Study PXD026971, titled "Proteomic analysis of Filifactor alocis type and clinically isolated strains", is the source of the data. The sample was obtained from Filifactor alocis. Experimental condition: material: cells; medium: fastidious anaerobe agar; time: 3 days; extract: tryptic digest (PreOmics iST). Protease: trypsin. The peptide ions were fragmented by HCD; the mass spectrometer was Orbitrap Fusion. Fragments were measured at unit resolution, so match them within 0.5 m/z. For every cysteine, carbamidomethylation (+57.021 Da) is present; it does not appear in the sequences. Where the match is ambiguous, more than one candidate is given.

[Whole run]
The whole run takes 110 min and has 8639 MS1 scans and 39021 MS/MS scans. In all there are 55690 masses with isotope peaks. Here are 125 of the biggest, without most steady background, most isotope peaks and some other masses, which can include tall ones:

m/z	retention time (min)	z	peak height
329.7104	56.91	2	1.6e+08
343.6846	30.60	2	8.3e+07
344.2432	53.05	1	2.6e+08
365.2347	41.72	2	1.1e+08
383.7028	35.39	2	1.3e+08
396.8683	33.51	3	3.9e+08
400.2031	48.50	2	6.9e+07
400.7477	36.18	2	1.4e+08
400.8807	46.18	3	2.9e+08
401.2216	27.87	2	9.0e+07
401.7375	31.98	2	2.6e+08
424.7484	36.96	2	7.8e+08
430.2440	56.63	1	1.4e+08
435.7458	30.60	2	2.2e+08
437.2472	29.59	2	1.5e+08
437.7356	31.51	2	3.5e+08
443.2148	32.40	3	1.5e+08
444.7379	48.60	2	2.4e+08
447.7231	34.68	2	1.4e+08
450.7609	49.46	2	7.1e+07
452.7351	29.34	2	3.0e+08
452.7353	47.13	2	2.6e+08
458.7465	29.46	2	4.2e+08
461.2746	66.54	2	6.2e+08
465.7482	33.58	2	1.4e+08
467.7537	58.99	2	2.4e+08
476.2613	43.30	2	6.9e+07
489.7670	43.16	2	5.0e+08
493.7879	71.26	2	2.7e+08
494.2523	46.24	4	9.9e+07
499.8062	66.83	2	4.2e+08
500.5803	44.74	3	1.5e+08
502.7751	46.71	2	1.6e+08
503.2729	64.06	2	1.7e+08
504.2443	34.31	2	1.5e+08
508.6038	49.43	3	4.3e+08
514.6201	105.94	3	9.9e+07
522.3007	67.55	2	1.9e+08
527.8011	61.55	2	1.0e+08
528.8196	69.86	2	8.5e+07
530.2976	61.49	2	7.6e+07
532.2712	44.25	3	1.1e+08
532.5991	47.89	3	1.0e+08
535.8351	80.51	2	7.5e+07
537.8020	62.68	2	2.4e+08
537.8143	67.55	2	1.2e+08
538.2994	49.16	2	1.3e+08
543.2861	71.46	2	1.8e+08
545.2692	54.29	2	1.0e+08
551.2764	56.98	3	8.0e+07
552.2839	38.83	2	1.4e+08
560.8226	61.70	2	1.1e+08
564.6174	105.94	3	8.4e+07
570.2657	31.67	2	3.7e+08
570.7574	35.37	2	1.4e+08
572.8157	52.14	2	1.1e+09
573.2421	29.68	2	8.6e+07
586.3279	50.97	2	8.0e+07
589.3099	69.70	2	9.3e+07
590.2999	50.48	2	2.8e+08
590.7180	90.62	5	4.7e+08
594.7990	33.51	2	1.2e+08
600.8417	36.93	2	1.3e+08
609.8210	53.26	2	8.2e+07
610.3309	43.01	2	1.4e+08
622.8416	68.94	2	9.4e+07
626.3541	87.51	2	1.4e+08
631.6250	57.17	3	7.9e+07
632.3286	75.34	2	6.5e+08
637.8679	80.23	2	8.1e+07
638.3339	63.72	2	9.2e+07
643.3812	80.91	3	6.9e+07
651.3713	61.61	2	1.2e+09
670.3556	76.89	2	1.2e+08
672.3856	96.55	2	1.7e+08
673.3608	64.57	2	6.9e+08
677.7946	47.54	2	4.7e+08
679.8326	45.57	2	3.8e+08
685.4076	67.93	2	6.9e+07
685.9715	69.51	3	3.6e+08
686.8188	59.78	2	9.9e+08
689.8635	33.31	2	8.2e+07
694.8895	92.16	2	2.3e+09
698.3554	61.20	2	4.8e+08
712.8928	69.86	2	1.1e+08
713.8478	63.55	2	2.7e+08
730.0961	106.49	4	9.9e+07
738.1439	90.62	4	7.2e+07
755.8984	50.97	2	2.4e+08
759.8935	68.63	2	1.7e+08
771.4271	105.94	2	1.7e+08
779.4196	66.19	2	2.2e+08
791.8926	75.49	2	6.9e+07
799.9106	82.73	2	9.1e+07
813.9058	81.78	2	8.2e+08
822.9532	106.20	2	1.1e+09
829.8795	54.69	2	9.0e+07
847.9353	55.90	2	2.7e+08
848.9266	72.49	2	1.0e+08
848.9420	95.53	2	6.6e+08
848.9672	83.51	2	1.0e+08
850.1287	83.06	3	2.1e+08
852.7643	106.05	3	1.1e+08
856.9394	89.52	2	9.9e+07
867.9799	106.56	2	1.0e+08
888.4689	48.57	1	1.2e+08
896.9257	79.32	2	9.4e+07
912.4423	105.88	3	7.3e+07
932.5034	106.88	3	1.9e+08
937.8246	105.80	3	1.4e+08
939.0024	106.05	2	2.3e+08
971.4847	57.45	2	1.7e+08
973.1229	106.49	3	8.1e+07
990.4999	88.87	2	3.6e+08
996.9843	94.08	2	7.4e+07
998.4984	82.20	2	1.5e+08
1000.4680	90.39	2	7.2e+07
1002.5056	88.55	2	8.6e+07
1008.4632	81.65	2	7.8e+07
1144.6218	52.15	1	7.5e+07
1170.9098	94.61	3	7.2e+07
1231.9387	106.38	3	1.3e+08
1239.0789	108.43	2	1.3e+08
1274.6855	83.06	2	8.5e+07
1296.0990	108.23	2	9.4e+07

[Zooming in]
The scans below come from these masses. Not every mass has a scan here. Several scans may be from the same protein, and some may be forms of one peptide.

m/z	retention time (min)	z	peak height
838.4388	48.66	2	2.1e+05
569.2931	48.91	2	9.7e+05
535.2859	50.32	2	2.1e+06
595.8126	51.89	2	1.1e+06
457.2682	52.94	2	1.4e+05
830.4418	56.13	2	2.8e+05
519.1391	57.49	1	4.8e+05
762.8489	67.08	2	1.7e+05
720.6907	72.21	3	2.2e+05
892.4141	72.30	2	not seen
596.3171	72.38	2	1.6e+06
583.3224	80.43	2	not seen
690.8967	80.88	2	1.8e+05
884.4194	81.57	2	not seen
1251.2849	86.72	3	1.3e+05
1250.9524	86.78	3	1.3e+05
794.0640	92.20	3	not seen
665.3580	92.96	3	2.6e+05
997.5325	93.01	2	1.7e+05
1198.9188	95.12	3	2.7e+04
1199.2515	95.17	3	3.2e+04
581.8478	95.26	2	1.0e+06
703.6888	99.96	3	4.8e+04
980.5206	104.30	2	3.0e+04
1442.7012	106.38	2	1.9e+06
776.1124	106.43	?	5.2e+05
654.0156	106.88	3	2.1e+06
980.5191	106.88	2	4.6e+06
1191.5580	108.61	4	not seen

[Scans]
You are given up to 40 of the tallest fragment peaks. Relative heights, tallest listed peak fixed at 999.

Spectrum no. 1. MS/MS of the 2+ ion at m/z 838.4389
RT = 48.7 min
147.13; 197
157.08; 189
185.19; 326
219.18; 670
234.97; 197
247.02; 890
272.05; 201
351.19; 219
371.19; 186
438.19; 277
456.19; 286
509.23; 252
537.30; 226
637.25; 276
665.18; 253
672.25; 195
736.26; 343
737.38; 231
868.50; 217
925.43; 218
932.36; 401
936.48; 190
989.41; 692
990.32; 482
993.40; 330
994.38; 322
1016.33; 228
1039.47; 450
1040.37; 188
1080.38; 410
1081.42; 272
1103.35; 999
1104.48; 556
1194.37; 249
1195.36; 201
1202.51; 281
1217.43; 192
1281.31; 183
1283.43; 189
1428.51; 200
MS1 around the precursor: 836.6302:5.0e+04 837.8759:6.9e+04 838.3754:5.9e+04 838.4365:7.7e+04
Candidate peptides:
  AITTSVNGPVVQASGM[+15.9949]K [very strong, 99%]
Peaks accounted for:
1103.35 → y11
989.41 → y10
1104.48 → y11 isotope
990.32 → y10 isotope
1039.47 → b11
932.36 → y9
736.26 → y7
185.19 → b2
456.19 → b5-H2O
1202.51 → y12
438.19 → y4
637.25 → y6
509.23 → y5
351.19 → y3
147.13 → y1
157.08 → a2
1040.37 → b11 isotope

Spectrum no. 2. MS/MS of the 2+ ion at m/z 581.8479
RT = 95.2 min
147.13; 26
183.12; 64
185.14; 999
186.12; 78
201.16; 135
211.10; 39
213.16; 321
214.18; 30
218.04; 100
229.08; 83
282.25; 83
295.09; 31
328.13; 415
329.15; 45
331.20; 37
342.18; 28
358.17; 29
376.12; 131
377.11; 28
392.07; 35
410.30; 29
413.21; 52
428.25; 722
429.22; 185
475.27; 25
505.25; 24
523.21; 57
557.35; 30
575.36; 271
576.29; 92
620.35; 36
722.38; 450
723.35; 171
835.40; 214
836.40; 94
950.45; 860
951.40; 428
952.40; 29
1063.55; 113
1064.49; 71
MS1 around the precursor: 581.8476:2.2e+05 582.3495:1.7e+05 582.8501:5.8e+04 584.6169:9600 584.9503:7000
Candidate peptides:
  VLDIFFPIAK [very strong, 99%]
Peaks accounted for:
185.14 → a2
950.45 → y8
428.25 → y4
722.38 → y6
951.40 → y8 isotope
328.13 → b3
213.16 → b2
575.36 → y5
835.40 → y7
429.22 → y4 isotope
723.35 → y6 isotope
201.16 → y2-NH3
1063.55 → y9
218.04 → y2
836.40 → y7 isotope
576.29 → y5 isotope
1064.49 → y9 isotope
523.21 → y9-H2O 2+
413.21 → a4
331.20 → y3
557.35 → y5-H2O
410.30 → y4-H2O
147.13 → y1

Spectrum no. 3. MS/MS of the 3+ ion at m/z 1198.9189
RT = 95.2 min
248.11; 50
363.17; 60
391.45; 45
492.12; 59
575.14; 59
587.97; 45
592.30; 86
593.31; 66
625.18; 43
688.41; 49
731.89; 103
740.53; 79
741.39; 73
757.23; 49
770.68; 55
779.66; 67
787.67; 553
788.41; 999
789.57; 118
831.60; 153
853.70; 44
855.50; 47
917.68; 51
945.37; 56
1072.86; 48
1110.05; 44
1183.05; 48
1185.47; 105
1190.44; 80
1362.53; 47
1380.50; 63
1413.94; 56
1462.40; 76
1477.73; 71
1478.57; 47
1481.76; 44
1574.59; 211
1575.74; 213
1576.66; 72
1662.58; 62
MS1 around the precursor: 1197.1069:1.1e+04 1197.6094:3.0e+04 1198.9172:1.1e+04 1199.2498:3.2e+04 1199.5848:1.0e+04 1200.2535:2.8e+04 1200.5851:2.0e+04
Candidate peptides:
  AGYVTTLDGEEGSVTIIGAVSPPGGDFSEPVTENTK [strong, 90%]
Peaks accounted for:
788.41 → y7
787.67 → y15 2+
1574.59 → y15
831.60 → y16 2+
789.57 → y7 isotope
731.89 → b15-H2O 2+
592.30 → y5
1477.73 → y14
1380.50 → y13
363.17 → a4
492.12 → b5
248.11 → y2
688.41 → b7-H2O
1478.57 → y14 isotope

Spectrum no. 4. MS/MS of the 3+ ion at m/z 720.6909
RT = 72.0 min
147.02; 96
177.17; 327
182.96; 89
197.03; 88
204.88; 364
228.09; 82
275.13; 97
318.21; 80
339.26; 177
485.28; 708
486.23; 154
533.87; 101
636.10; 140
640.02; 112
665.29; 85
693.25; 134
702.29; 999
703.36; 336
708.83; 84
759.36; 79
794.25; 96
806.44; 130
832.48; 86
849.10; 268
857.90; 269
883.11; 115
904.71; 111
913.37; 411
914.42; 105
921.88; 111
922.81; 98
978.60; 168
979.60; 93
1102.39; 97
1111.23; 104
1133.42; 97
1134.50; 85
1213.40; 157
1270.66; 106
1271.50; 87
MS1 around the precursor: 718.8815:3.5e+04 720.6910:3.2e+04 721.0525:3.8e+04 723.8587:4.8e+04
Candidate peptides:
  GFLQQNAMHADDTFVPLQK [very strong, 99%]
Peaks accounted for:
485.28 → y4
913.37 → y16-H2O 2+ or y16-NH3 2+
204.88 → b2
177.17 → a2
857.90 → y15 2+
849.10 → y15-H2O 2+
978.60 → y17 2+
1213.40 → b11
486.23 → y4 isotope
636.10 → y11 2+
921.88 → y16 2+
1270.66 → y11
275.13 → y2
1133.42 → y10
147.02 → y1
794.25 → y14 2+
1271.50 → y11 isotope
832.48 → y7
1134.50 → y10 isotope
318.21 → b3
759.36 → b7

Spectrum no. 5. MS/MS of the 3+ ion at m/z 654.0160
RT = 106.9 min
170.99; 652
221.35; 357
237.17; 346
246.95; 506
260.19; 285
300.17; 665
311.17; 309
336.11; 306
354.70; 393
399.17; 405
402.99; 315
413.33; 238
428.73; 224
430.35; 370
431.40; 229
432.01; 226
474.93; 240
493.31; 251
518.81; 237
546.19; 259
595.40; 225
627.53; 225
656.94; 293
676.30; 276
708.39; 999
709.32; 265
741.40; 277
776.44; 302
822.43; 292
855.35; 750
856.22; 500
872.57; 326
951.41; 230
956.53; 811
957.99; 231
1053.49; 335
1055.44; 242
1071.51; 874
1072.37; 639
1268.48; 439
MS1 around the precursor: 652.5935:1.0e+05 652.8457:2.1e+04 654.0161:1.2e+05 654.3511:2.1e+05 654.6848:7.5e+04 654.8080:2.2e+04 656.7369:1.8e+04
Candidate peptides:
  IGELVYTIDTFYDGLIK [very strong, 99%]
Peaks accounted for:
708.39 → y6
1071.51 → y9
956.53 → y8
855.35 → y7
300.17 → b3
170.99 → b2
1072.37 → y9 isotope
856.22 → y7 isotope
354.70 → y6 2+
430.35 → y4
776.44 → b7
822.43 → y14-NH3 2+ or y14-H2O 2+
260.19 → y2
709.32 → y6 isotope
413.33 → b4
428.73 → y7 2+

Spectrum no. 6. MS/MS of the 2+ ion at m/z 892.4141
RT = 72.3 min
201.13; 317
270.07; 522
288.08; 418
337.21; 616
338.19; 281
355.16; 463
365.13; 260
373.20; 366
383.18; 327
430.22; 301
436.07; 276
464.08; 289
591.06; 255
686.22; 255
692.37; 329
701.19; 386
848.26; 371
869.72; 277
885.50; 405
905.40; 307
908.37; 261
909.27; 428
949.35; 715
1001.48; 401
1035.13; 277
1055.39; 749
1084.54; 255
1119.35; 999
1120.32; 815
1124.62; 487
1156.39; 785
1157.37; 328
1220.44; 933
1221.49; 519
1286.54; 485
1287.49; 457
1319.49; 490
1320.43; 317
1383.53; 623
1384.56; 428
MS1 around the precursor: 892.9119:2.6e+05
Candidate peptides:
  EASIYTGITM[+15.9949]AEYYR [very strong, 99%]
Peaks accounted for:
1119.35 → y9
1220.44 → y10
1120.32 → y9 isotope
949.35 → y7
1383.53 → y11
270.07 → b3-H2O
1221.49 → y10 isotope
1384.56 → y11 isotope
288.08 → b3
701.19 → y5
848.26 → y6
692.37 → y11 2+
383.18 → b4-H2O
201.13 → b2
908.37 → a9

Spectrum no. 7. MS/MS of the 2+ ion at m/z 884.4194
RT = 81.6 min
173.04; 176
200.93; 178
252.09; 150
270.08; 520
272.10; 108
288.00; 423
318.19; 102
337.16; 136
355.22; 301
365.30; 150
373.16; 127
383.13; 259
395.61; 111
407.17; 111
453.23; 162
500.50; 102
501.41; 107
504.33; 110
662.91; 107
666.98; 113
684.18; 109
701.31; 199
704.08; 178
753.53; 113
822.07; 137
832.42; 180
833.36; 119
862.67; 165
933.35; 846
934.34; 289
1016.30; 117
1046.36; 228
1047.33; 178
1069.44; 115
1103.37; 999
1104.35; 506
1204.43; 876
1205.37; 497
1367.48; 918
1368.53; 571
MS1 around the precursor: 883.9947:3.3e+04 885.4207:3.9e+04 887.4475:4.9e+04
Against scan 6, this peptide measures about 15.99 Da lighter. The peaks in common include scan 6's b2, b3 and y5. Moved by the same mass: that scan's y6 to 832.42, y7 to 933.35, y9 to 1103.37, y10 to 1204.43, y11 to 1367.48.
Candidate peptides:
  EASIYTGITMAEYYR [very strong, 99%]
Peaks accounted for:
1103.37 → y9
1367.48 → y11
1204.43 → y10
933.35 → y7
1368.53 → y11 isotope
270.08 → b3-H2O
1104.35 → y9 isotope
1205.37 → y10 isotope
288.00 → b3
934.34 → y7 isotope
383.13 → b4-H2O
1046.36 → y8
701.31 → y5
832.42 → y6
1047.33 → y8 isotope
200.93 → b2
173.04 → a2
373.16 → a4
833.36 → y6 isotope
684.18 → y5-NH3 or y11 2+

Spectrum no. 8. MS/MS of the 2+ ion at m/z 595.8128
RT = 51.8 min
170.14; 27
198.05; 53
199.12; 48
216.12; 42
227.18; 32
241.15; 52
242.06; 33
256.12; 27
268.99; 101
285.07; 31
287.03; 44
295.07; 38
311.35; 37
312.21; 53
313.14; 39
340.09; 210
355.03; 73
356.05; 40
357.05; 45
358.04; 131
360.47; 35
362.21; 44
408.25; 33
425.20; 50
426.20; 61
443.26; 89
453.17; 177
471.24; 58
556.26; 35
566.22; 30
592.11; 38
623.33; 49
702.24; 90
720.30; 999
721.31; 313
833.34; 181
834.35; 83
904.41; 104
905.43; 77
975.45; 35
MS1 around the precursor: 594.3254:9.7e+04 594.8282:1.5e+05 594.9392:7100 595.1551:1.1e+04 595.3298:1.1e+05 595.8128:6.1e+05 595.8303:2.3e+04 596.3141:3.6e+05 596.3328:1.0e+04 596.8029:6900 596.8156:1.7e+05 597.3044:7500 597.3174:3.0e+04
Candidate peptides:
  GGTAALPGGFGTGK [very strong, 99%]
Peaks accounted for:
720.30 → y8
721.31 → y8 isotope
340.09 → b5-H2O
833.34 → y9
453.17 → b6-H2O
358.04 → b5
904.41 → y10
268.99 → b4-H2O
702.24 → y8-H2O
443.26 → a6
834.35 → y9 isotope
905.43 → y10 isotope
471.24 → b6
198.05 → b3-H2O
312.21 → y7 2+
623.33 → y7
362.21 → y4
216.12 → b3
975.45 → y11
566.22 → y6

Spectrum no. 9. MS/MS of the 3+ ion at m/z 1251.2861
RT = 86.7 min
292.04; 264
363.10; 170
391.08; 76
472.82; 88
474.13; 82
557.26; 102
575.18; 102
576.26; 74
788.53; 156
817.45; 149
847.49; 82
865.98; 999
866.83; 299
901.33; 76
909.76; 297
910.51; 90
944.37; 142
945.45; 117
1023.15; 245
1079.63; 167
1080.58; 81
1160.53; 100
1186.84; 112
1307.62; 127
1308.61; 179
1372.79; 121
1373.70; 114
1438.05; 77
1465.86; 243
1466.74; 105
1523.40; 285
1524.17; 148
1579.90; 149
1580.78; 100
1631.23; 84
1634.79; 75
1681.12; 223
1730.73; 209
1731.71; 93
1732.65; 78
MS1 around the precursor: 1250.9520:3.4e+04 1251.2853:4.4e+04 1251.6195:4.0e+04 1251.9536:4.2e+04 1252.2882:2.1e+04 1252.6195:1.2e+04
Candidate peptides:
  AGYVTTLDGEEGSVTIIGAVSPPGGDFSEPVTENTKR isolated at M+1 [strong, 90%]
Peaks accounted for:
865.98 → y16 2+
1523.40 → y30 2+
292.04 → b3
1023.15 → y20 2+
1465.86 → y29 2+
1681.12 → y33 2+
1730.73 → y16
1308.61 → y26 2+
363.10 → a4
1079.63 → y21 2+
817.45 → y15 2+
1579.90 → y31 2+
944.37 → y8
1307.62 → y11
1372.79 → y27 2+
1186.84 → y23 2+
575.18 → b6-H2O
1160.53 → y10
1731.71 → y16 isotope
472.82 → y8 2+
847.49 → y7
474.13 → b5-H2O
391.08 → b4

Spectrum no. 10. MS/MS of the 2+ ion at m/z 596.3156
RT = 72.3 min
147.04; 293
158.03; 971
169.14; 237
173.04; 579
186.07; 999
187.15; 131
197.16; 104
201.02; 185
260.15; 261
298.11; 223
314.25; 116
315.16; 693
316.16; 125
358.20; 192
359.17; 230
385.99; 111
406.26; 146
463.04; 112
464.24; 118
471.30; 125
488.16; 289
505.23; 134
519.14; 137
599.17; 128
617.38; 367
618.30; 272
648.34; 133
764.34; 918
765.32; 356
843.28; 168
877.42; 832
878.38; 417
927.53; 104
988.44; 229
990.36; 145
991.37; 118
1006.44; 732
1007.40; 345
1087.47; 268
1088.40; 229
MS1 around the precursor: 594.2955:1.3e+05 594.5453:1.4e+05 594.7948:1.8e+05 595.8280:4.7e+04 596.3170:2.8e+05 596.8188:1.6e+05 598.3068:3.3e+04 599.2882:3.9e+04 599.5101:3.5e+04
Candidate peptides:
  NAELFEEVIK [very strong, 99%]
Peaks accounted for:
186.07 → b2
158.03 → a2
764.34 → y6
877.42 → y7
1006.44 → y8
315.16 → b3
878.38 → y7 isotope
617.38 → y5
765.32 → y6 isotope
1007.40 → y8 isotope
147.04 → y1
488.16 → y4
260.15 → y2
169.14 → b2-NH3
359.17 → y3
988.44 → y8-H2O
298.11 → b3-NH3
471.30 → y4-NH3

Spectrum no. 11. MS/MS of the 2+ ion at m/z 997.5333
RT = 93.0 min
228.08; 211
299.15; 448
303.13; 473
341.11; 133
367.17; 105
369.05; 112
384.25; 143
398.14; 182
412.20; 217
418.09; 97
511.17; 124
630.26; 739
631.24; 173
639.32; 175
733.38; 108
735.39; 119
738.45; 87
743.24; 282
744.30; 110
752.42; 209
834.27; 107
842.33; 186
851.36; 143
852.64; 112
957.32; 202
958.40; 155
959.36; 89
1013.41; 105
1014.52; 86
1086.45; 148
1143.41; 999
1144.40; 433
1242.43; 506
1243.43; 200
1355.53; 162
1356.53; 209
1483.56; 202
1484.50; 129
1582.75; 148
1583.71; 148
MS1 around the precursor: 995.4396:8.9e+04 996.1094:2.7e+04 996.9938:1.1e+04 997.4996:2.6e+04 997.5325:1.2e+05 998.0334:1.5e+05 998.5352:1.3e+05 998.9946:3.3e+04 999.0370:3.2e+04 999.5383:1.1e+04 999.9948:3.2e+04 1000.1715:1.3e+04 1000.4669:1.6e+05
Candidate peptides:
  LNAIVQLVGEDVLPDDQR [very strong, 99%]
Peaks accounted for:
1143.41 → y10
630.26 → y5
1242.43 → y11
303.13 → y2
299.15 → b3
1144.40 → y10 isotope
743.24 → y6
412.20 → b4
228.08 → b2
752.42 → b7
1483.56 → y13
957.32 → y8
1243.43 → y11 isotope
842.33 → y7
639.32 → b6
631.24 → y5 isotope
1355.53 → y12
958.40 → y8 isotope
1086.45 → y9
1582.75 → y14
1583.71 → y14 isotope
851.36 → b8
384.25 → a4
1484.50 → y13 isotope
511.17 → b5
735.39 → b7-NH3
744.30 → y6 isotope
733.38 → y13-H2O 2+
418.09 → y3

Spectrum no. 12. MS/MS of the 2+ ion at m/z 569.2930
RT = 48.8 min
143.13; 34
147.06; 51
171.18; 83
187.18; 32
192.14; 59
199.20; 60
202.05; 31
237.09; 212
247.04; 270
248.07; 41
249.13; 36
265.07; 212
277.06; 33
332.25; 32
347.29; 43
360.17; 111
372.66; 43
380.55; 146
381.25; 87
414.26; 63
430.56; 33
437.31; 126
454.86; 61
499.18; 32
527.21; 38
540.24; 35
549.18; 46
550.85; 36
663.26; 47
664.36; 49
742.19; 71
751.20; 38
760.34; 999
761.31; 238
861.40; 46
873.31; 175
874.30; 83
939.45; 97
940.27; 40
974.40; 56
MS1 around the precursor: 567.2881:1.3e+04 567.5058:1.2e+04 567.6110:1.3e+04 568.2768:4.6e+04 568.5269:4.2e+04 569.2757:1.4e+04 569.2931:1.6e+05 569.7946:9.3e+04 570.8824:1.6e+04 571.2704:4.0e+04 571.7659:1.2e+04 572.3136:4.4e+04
Candidate peptides:
  YTIPNSDLSK [very strong, 99%]
Peaks accounted for:
760.34 → y7
247.04 → b2-H2O
761.31 → y7 isotope
265.07 → b2
237.09 → a2
873.31 → y8
380.55 → y7 2+
437.31 → y8 2+
360.17 → b3-H2O
874.30 → y8 isotope
147.06 → y1
663.26 → y6
549.18 → y5
347.29 → y3
332.25 → y6 2+

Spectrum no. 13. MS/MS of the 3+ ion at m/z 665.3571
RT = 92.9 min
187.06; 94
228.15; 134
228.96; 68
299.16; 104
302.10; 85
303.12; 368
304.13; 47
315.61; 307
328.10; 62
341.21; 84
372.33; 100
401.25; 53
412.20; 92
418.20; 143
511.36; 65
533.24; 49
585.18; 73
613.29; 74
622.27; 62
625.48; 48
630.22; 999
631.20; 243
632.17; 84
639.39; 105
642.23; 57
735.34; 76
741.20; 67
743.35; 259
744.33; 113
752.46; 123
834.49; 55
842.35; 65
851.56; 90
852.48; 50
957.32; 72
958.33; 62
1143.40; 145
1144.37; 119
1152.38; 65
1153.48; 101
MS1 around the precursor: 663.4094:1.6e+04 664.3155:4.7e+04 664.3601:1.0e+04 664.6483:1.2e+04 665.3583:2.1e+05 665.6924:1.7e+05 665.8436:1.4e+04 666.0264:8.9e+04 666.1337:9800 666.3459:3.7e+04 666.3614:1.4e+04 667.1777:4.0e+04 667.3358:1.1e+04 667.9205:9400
Same neutral mass as scan 11, in a different charge state and at about the same time. The peaks in common include that scan's b8, y2, y3, y5, y6, y7, y8 and y10.
Candidate peptides:
  LNAIVQLVGEDVLPDDQR [very strong, 99%]
Peaks accounted for:
630.22 → y5
303.12 → y2
315.61 → y5 2+
743.35 → y6
631.20 → y5 isotope
1143.40 → y10
418.20 → y3
228.15 → b2
752.46 → b7
1144.37 → y10 isotope
744.33 → y6 isotope
639.39 → b6
299.16 → b3
372.33 → y6 2+
412.20 → b4
851.56 → b8
735.34 → b7-NH3
957.32 → y8
511.36 → b5
842.35 → y7
834.49 → b8-NH3
401.25 → y3-NH3
852.48 → b8 isotope
533.24 → y4

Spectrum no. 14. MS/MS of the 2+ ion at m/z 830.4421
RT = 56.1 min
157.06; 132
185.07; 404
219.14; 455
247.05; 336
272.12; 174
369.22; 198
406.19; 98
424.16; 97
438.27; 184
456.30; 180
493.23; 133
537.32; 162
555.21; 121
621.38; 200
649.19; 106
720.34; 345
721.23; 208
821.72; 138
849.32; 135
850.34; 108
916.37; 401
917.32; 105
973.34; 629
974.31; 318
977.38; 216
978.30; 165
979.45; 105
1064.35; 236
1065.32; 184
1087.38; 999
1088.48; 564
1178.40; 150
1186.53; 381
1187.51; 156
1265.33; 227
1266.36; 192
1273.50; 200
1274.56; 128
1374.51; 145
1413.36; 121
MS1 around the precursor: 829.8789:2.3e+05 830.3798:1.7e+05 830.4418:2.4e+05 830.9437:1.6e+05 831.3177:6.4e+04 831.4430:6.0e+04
Compared with scan 1, the neutral mass is about 15.99 Da lighter. Recurring here: that scan's b2. Moved by the same mass: scan 1's y5 to 493.23, y6 to 621.38, y7 to 720.34, y9 to 916.37, y10 to 973.34.
Candidate peptides:
  AITTSVNGPVVQASGMK [very strong, 99%]
Peaks accounted for:
1087.38 → y11
973.34 → y10
1088.48 → y11 isotope
185.07 → b2
916.37 → y9
1186.53 → y12
720.34 → y7
974.31 → y10 isotope
721.23 → y7 isotope
621.38 → y6
1273.50 → y13
369.22 → b4-H2O
456.30 → b5-H2O
1187.51 → y12 isotope
1374.51 → y14
493.23 → y5
157.06 → a2
1274.56 → y13 isotope
555.21 → b6-H2O
917.32 → y9 isotope

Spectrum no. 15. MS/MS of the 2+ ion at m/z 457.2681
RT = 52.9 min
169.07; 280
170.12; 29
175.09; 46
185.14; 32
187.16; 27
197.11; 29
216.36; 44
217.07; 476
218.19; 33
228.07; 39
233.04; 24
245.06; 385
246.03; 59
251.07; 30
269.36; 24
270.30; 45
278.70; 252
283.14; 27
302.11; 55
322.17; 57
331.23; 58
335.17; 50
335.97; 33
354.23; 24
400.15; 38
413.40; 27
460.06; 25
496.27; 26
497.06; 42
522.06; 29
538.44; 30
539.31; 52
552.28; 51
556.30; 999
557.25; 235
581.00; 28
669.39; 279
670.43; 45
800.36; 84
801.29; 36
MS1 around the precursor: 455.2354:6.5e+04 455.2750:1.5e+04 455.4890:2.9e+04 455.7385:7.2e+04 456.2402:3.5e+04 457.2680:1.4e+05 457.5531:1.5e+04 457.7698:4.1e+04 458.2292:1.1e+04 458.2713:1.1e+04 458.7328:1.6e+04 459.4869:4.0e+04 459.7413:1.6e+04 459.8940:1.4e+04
Candidate peptides:
  LMIPQGVR [strong, 85%]
Peaks accounted for:
556.30 → y5
217.07 → a2
245.06 → b2
669.39 → y6
278.70 → y5 2+
557.25 → y5 isotope
800.36 → y7
331.23 → y3
539.31 → y5-NH3
335.17 → y6 2+
175.09 → y1
670.43 → y6 isotope
801.29 → y7 isotope

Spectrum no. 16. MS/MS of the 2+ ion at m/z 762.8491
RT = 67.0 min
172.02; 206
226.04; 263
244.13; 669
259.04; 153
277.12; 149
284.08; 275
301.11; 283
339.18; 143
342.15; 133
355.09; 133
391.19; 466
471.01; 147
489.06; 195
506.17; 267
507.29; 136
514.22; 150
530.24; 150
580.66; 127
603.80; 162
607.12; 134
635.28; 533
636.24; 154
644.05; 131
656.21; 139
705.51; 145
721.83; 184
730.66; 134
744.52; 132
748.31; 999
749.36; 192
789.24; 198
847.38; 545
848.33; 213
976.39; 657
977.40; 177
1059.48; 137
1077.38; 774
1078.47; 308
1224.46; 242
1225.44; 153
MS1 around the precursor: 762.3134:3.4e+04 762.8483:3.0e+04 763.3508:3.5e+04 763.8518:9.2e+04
Candidate peptides:
  GNEM[+15.9949]TEVLEDFPK [very strong, 99%]
Peaks accounted for:
748.31 → y6
1077.38 → y9
244.13 → y2
976.39 → y8
847.38 → y7
635.28 → y5
391.19 → y3
1078.47 → y9 isotope
301.11 → b3
284.08 → b3-NH3
506.17 → y4
226.04 → y2-H2O
1224.46 → y10
848.33 → y7 isotope
172.02 → b2
749.36 → y6 isotope
977.40 → y8 isotope
603.80 → y10-H2O 2+
636.24 → y5 isotope
1225.44 → y10 isotope
530.24 → y9-H2O 2+
1059.48 → y9-H2O

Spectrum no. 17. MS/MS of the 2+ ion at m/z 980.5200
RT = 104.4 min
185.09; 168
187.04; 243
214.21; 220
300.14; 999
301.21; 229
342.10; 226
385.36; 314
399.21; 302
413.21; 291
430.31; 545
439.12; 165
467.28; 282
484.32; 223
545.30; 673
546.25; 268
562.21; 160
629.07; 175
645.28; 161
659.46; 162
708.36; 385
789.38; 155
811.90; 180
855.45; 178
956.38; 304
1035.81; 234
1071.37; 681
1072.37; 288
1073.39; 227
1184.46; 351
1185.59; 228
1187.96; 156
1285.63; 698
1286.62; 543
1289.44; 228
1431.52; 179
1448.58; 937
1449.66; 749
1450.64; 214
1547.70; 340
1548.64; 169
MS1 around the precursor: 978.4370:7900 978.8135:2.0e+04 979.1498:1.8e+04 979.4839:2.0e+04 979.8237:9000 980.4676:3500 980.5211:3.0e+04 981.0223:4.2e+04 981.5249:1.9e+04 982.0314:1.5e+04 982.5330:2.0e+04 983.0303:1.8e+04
The same neutral mass as scan 5, in a different charge state, but 3 min earlier. The peaks in common include scan 5's b3, b4, y4, y6, y7, y8 and y9.
Candidate peptides:
  IGELVYTIDTFYDGLIK [very strong, 99%]
Peaks accounted for:
300.14 → b3
1448.58 → y12
1449.66 → y12 isotope
1285.63 → y11
1071.37 → y9
545.30 → y5
430.31 → y4
1286.62 → y11 isotope
708.36 → y6
1184.46 → y10
1547.70 → y13
956.38 → y8
413.21 → b4
1072.37 → y9 isotope
546.25 → y5 isotope
1185.59 → y10 isotope
484.32 → a5
855.45 → y7
1548.64 → y13 isotope

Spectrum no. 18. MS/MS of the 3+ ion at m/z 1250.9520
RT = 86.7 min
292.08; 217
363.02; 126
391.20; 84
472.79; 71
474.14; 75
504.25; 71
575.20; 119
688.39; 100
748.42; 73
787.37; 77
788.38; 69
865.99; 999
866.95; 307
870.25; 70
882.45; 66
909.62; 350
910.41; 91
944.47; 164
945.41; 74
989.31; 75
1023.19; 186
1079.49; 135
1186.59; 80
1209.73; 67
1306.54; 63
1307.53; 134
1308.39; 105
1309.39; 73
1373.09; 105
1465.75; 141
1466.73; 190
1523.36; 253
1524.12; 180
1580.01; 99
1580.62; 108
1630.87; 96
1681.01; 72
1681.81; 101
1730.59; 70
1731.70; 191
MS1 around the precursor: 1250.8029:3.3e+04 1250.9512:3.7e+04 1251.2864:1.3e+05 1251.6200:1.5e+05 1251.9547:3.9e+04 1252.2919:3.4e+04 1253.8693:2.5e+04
Compared with scan 3, the neutral mass is about 156.10 Da heavier. Shifted by that mass, divided by the ion's charge: scan 3's y5 to 748.42 (y6 here), y7 to 944.47 (y8 here), y15 2+ to 865.99 (y16 2+ here).
Candidate peptides:
  AGYVTTLDGEEGSVTIIGAVSPPGGDFSEPVTENTKR [strong, 90%]
Peaks accounted for:
865.99 → y16 2+
1523.36 → y30 2+
292.08 → b3
1023.19 → y20 2+
944.47 → y8
1465.75 → y29 2+
1079.49 → y21 2+
1307.53 → y11
363.02 → a4
575.20 → b6-H2O
1373.09 → y27 2+
688.39 → b7-H2O
1580.01 → y31 2+
391.20 → b4
1186.59 → y23 2+
474.14 → b5-H2O
989.31 → b10-H2O
945.41 → y8 isotope
748.42 → y6
1681.01 → y33 2+
472.79 → y8 2+
504.25 → b10 2+
882.45 → b18 2+

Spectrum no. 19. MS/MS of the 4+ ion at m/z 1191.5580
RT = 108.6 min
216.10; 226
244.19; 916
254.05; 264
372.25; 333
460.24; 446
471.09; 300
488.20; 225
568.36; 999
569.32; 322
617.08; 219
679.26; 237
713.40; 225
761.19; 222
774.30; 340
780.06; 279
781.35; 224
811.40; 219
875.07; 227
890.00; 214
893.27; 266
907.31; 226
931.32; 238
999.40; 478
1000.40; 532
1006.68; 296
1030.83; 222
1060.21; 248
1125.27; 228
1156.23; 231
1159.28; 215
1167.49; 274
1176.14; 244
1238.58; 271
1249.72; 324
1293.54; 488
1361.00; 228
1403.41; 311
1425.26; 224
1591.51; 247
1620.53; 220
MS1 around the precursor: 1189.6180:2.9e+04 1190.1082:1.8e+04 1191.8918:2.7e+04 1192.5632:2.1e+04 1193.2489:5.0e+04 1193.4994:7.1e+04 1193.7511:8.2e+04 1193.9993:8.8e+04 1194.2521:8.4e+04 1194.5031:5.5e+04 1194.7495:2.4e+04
Candidate peptides: none found

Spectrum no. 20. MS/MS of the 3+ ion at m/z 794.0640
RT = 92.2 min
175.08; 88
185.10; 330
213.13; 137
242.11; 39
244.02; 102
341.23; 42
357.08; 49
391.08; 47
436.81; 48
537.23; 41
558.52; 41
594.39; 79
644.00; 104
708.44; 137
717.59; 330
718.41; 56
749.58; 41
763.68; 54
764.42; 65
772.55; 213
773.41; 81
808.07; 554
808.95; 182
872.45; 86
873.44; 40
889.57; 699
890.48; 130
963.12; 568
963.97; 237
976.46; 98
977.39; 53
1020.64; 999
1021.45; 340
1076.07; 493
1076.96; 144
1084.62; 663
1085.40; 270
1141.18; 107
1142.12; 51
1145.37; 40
Candidate peptides:
  VLQDFYAQEVAEDLAEIRDR [very strong, 99%]
Peaks accounted for:
1020.64 → y17 2+
889.57 → y15 2+
1084.62 → y18 2+
963.12 → y16 2+
808.07 → y14 2+
185.10 → a2
772.55 → y13 2+
213.13 → b2
708.44 → y12 2+
1141.18 → y19 2+
644.00 → y11 2+
175.08 → y1
872.45 → y7
594.39 → y10 2+
436.81 → y7 2+
341.23 → b3
873.44 → y7 isotope

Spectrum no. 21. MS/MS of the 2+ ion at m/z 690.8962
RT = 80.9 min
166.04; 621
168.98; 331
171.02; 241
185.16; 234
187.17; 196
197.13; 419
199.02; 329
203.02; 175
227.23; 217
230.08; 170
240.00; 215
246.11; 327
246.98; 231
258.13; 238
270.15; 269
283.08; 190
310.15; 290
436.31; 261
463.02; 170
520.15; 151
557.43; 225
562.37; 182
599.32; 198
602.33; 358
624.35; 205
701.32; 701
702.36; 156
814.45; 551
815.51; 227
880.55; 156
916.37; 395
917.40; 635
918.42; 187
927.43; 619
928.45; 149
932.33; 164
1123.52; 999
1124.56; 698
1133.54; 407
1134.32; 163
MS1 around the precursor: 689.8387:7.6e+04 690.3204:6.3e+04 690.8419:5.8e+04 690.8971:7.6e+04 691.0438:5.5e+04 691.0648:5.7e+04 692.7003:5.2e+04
Candidate peptides:
  EQPVLIVLAGDAR [very strong, 99%]
Peaks accounted for:
1123.52 → y11
701.32 → y7
1124.56 → y11 isotope
927.43 → y9
814.45 → y8
602.33 → y6
246.11 → y2
436.31 → b4-H2O
258.13 → b2
815.51 → y8 isotope
240.00 → b2-H2O
562.37 → y11 2+
230.08 → a2
702.36 → y7 isotope
928.45 → y9 isotope

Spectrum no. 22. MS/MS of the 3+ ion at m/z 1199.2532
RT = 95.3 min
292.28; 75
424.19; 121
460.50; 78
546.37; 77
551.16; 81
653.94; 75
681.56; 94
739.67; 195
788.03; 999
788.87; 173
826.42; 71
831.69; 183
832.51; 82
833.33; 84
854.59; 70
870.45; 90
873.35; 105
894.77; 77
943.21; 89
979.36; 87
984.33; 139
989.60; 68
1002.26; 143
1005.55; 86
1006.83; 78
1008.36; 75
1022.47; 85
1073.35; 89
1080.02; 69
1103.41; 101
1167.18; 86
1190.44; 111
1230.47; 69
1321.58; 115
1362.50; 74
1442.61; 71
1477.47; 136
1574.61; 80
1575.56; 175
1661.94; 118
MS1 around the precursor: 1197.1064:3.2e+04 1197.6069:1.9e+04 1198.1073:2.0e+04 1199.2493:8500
Candidate peptides:
  AGYVTTLDGEEGSVTIIGAVSPPGGDFSEPVTENTK isolated at M+1 [weak, 60%]
Peaks accounted for:
788.03 → y15 2+
739.67 → y14 2+
831.69 → y16 2+
1477.47 → y14
1661.94 → y16
873.35 → b18-H2O 2+
1574.61 → y15
292.28 → b3
1362.50 → y13-H2O
1230.47 → y25 2+
989.60 → b10-H2O

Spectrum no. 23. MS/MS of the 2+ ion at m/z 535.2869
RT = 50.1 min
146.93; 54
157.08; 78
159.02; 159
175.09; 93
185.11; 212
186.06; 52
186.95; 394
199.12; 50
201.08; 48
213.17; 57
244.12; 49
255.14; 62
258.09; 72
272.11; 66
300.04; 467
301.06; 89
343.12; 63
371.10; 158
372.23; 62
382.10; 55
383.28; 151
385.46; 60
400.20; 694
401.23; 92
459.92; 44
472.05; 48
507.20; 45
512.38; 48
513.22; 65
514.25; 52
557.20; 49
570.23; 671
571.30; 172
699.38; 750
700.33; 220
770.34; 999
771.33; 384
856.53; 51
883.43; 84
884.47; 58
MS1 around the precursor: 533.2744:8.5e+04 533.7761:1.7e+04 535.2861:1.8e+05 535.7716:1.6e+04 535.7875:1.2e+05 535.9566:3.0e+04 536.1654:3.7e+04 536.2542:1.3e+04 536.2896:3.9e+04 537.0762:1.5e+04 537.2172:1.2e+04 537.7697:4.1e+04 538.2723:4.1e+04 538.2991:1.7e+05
Candidate peptides:
  DALAEGIPQR [very strong, 99%]
Peaks accounted for:
770.34 → y7
699.38 → y6
400.20 → y3
570.23 → y5
300.04 → b3
186.95 → b2
771.33 → y7 isotope
700.33 → y6 isotope
571.30 → y5 isotope
159.02 → a2
371.10 → b4
175.09 → y1
401.23 → y3 isotope
883.43 → y8
157.08 → y1-H2O
272.11 → a3
513.22 → y4
343.12 → a4
884.47 → y8 isotope
382.10 → y3-H2O
557.20 → b6

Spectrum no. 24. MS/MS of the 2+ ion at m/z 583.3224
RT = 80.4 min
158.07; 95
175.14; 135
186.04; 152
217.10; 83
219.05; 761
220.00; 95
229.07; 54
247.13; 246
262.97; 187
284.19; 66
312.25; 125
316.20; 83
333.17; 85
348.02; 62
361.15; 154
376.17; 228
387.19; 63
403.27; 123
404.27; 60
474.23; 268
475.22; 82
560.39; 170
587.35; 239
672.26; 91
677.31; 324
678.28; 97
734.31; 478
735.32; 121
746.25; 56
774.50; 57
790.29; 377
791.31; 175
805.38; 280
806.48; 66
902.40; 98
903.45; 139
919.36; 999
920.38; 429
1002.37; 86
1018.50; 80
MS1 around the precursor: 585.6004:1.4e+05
Candidate peptides:
  FVNAFLALDR [very strong, 99%]
Peaks accounted for:
919.36 → y8
219.05 → a2
734.31 → y6
920.38 → y8 isotope
805.38 → y7
474.23 → y4
247.13 → b2
587.35 → y5
361.15 → b3
175.14 → y1
403.27 → y3
735.32 → y6 isotope
902.40 → y8-NH3
158.07 → y1-NH3
333.17 → a3
475.22 → y4 isotope
1018.50 → y9
806.48 → y7 isotope
746.25 → b7-NH3
229.07 → b2-H2O

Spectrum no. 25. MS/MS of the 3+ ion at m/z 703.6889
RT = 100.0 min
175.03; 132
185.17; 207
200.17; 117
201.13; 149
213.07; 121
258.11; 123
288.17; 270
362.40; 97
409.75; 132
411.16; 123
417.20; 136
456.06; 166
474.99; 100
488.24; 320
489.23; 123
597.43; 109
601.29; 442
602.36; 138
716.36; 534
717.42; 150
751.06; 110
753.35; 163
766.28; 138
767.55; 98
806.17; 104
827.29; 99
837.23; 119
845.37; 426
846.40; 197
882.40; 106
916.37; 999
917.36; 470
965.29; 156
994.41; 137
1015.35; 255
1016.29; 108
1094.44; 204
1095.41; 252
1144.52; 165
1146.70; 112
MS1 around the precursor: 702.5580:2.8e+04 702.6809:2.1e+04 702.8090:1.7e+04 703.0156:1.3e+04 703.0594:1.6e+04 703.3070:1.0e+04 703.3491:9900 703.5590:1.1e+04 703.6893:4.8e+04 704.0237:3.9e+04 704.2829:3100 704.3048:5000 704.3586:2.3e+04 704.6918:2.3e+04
Compared with scan 20, the neutral mass is about 271.13 Da lighter. Shared peaks include scan 20's b2 and y1. Moved by the same mass: that scan's y7 to 601.29 (y5 here).
Candidate peptides:
  VLQDFYAQEVAEDLAEIR [very strong, 99%]
Peaks accounted for:
916.37 → y8
716.36 → y6
917.36 → y8 isotope
601.29 → y5
845.37 → y7
488.24 → y4
288.17 → y2
1015.35 → y9
185.17 → a2
1094.44 → b9
846.40 → y7 isotope
456.06 → b4
1144.52 → y10
965.29 → b8
717.42 → y6 isotope
602.36 → y5 isotope
766.28 → b6
417.20 → y3
175.03 → y1
489.23 → y4 isotope
213.07 → b2
837.23 → b7
597.43 → b10 2+
1016.29 → y9 isotope
827.29 → y14 2+ or y7-H2O

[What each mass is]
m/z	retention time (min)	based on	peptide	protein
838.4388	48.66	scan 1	AITTSVNGPVVQASGM[+15.9949]K	atpA
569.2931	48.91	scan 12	YTIPNSDLSK	atpA
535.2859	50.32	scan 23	DALAEGIPQR	atpA
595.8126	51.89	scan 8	GGTAALPGGFGTGK	atpA
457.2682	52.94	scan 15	LMIPQGVR	atpA
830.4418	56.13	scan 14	AITTSVNGPVVQASGMK	atpA
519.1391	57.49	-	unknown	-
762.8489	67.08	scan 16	GNEM[+15.9949]TEVLEDFPK	atpA
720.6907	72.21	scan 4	GFLQQNAMHADDTFVPLQK	atpA
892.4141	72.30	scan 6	EASIYTGITM[+15.9949]AEYYR	atpA
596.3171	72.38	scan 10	NAELFEEVIK	atpA
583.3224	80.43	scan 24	FVNAFLALDR	atpA
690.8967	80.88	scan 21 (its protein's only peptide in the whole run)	EQPVLIVLAGDAR	YbaK/proline--tRNA ligase associated domain protein (D6GQJ9) (rests on one peptide)
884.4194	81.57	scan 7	EASIYTGITMAEYYR	atpA
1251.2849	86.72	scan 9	AGYVTTLDGEEGSVTIIGAVSPPGGDFSEPVTENTKR isolated at M+1	atpA
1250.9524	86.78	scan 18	AGYVTTLDGEEGSVTIIGAVSPPGGDFSEPVTENTKR	atpA
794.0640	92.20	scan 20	VLQDFYAQEVAEDLAEIRDR	atpA
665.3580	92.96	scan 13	LNAIVQLVGEDVLPDDQR	atpA
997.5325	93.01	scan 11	LNAIVQLVGEDVLPDDQR	atpA
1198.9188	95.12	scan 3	AGYVTTLDGEEGSVTIIGAVSPPGGDFSEPVTENTK	atpA
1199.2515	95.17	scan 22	AGYVTTLDGEEGSVTIIGAVSPPGGDFSEPVTENTK isolated at M+1 (uncertain)	atpA, if the peptide is right
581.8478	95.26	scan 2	VLDIFFPIAK	atpA
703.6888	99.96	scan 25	VLQDFYAQEVAEDLAEIR	atpA
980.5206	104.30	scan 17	IGELVYTIDTFYDGLIK	atpA
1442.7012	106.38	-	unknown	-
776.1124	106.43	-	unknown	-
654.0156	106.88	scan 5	IGELVYTIDTFYDGLIK	atpA
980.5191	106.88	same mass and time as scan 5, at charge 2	IGELVYTIDTFYDGLIK	atpA
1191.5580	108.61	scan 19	unknown	-

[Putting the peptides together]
- Scans 1, 2, 3, 4, 5, 6, 7, 8, 9, 10, 11, 12, 13, 14, 15, 16, 17, 18, 20, 23, 24 and 25: 17 peptides of V-type ATP synthase alpha chain (atpA, D6GT63). These scans cover residues 6-22, 150-157, 217-240, 265-277, 306-320, 371-417, 440-459, 470-487, 499-517, 534-543, 547-556 and 559-585 of its 594 residues. Scan 22 may belong here too.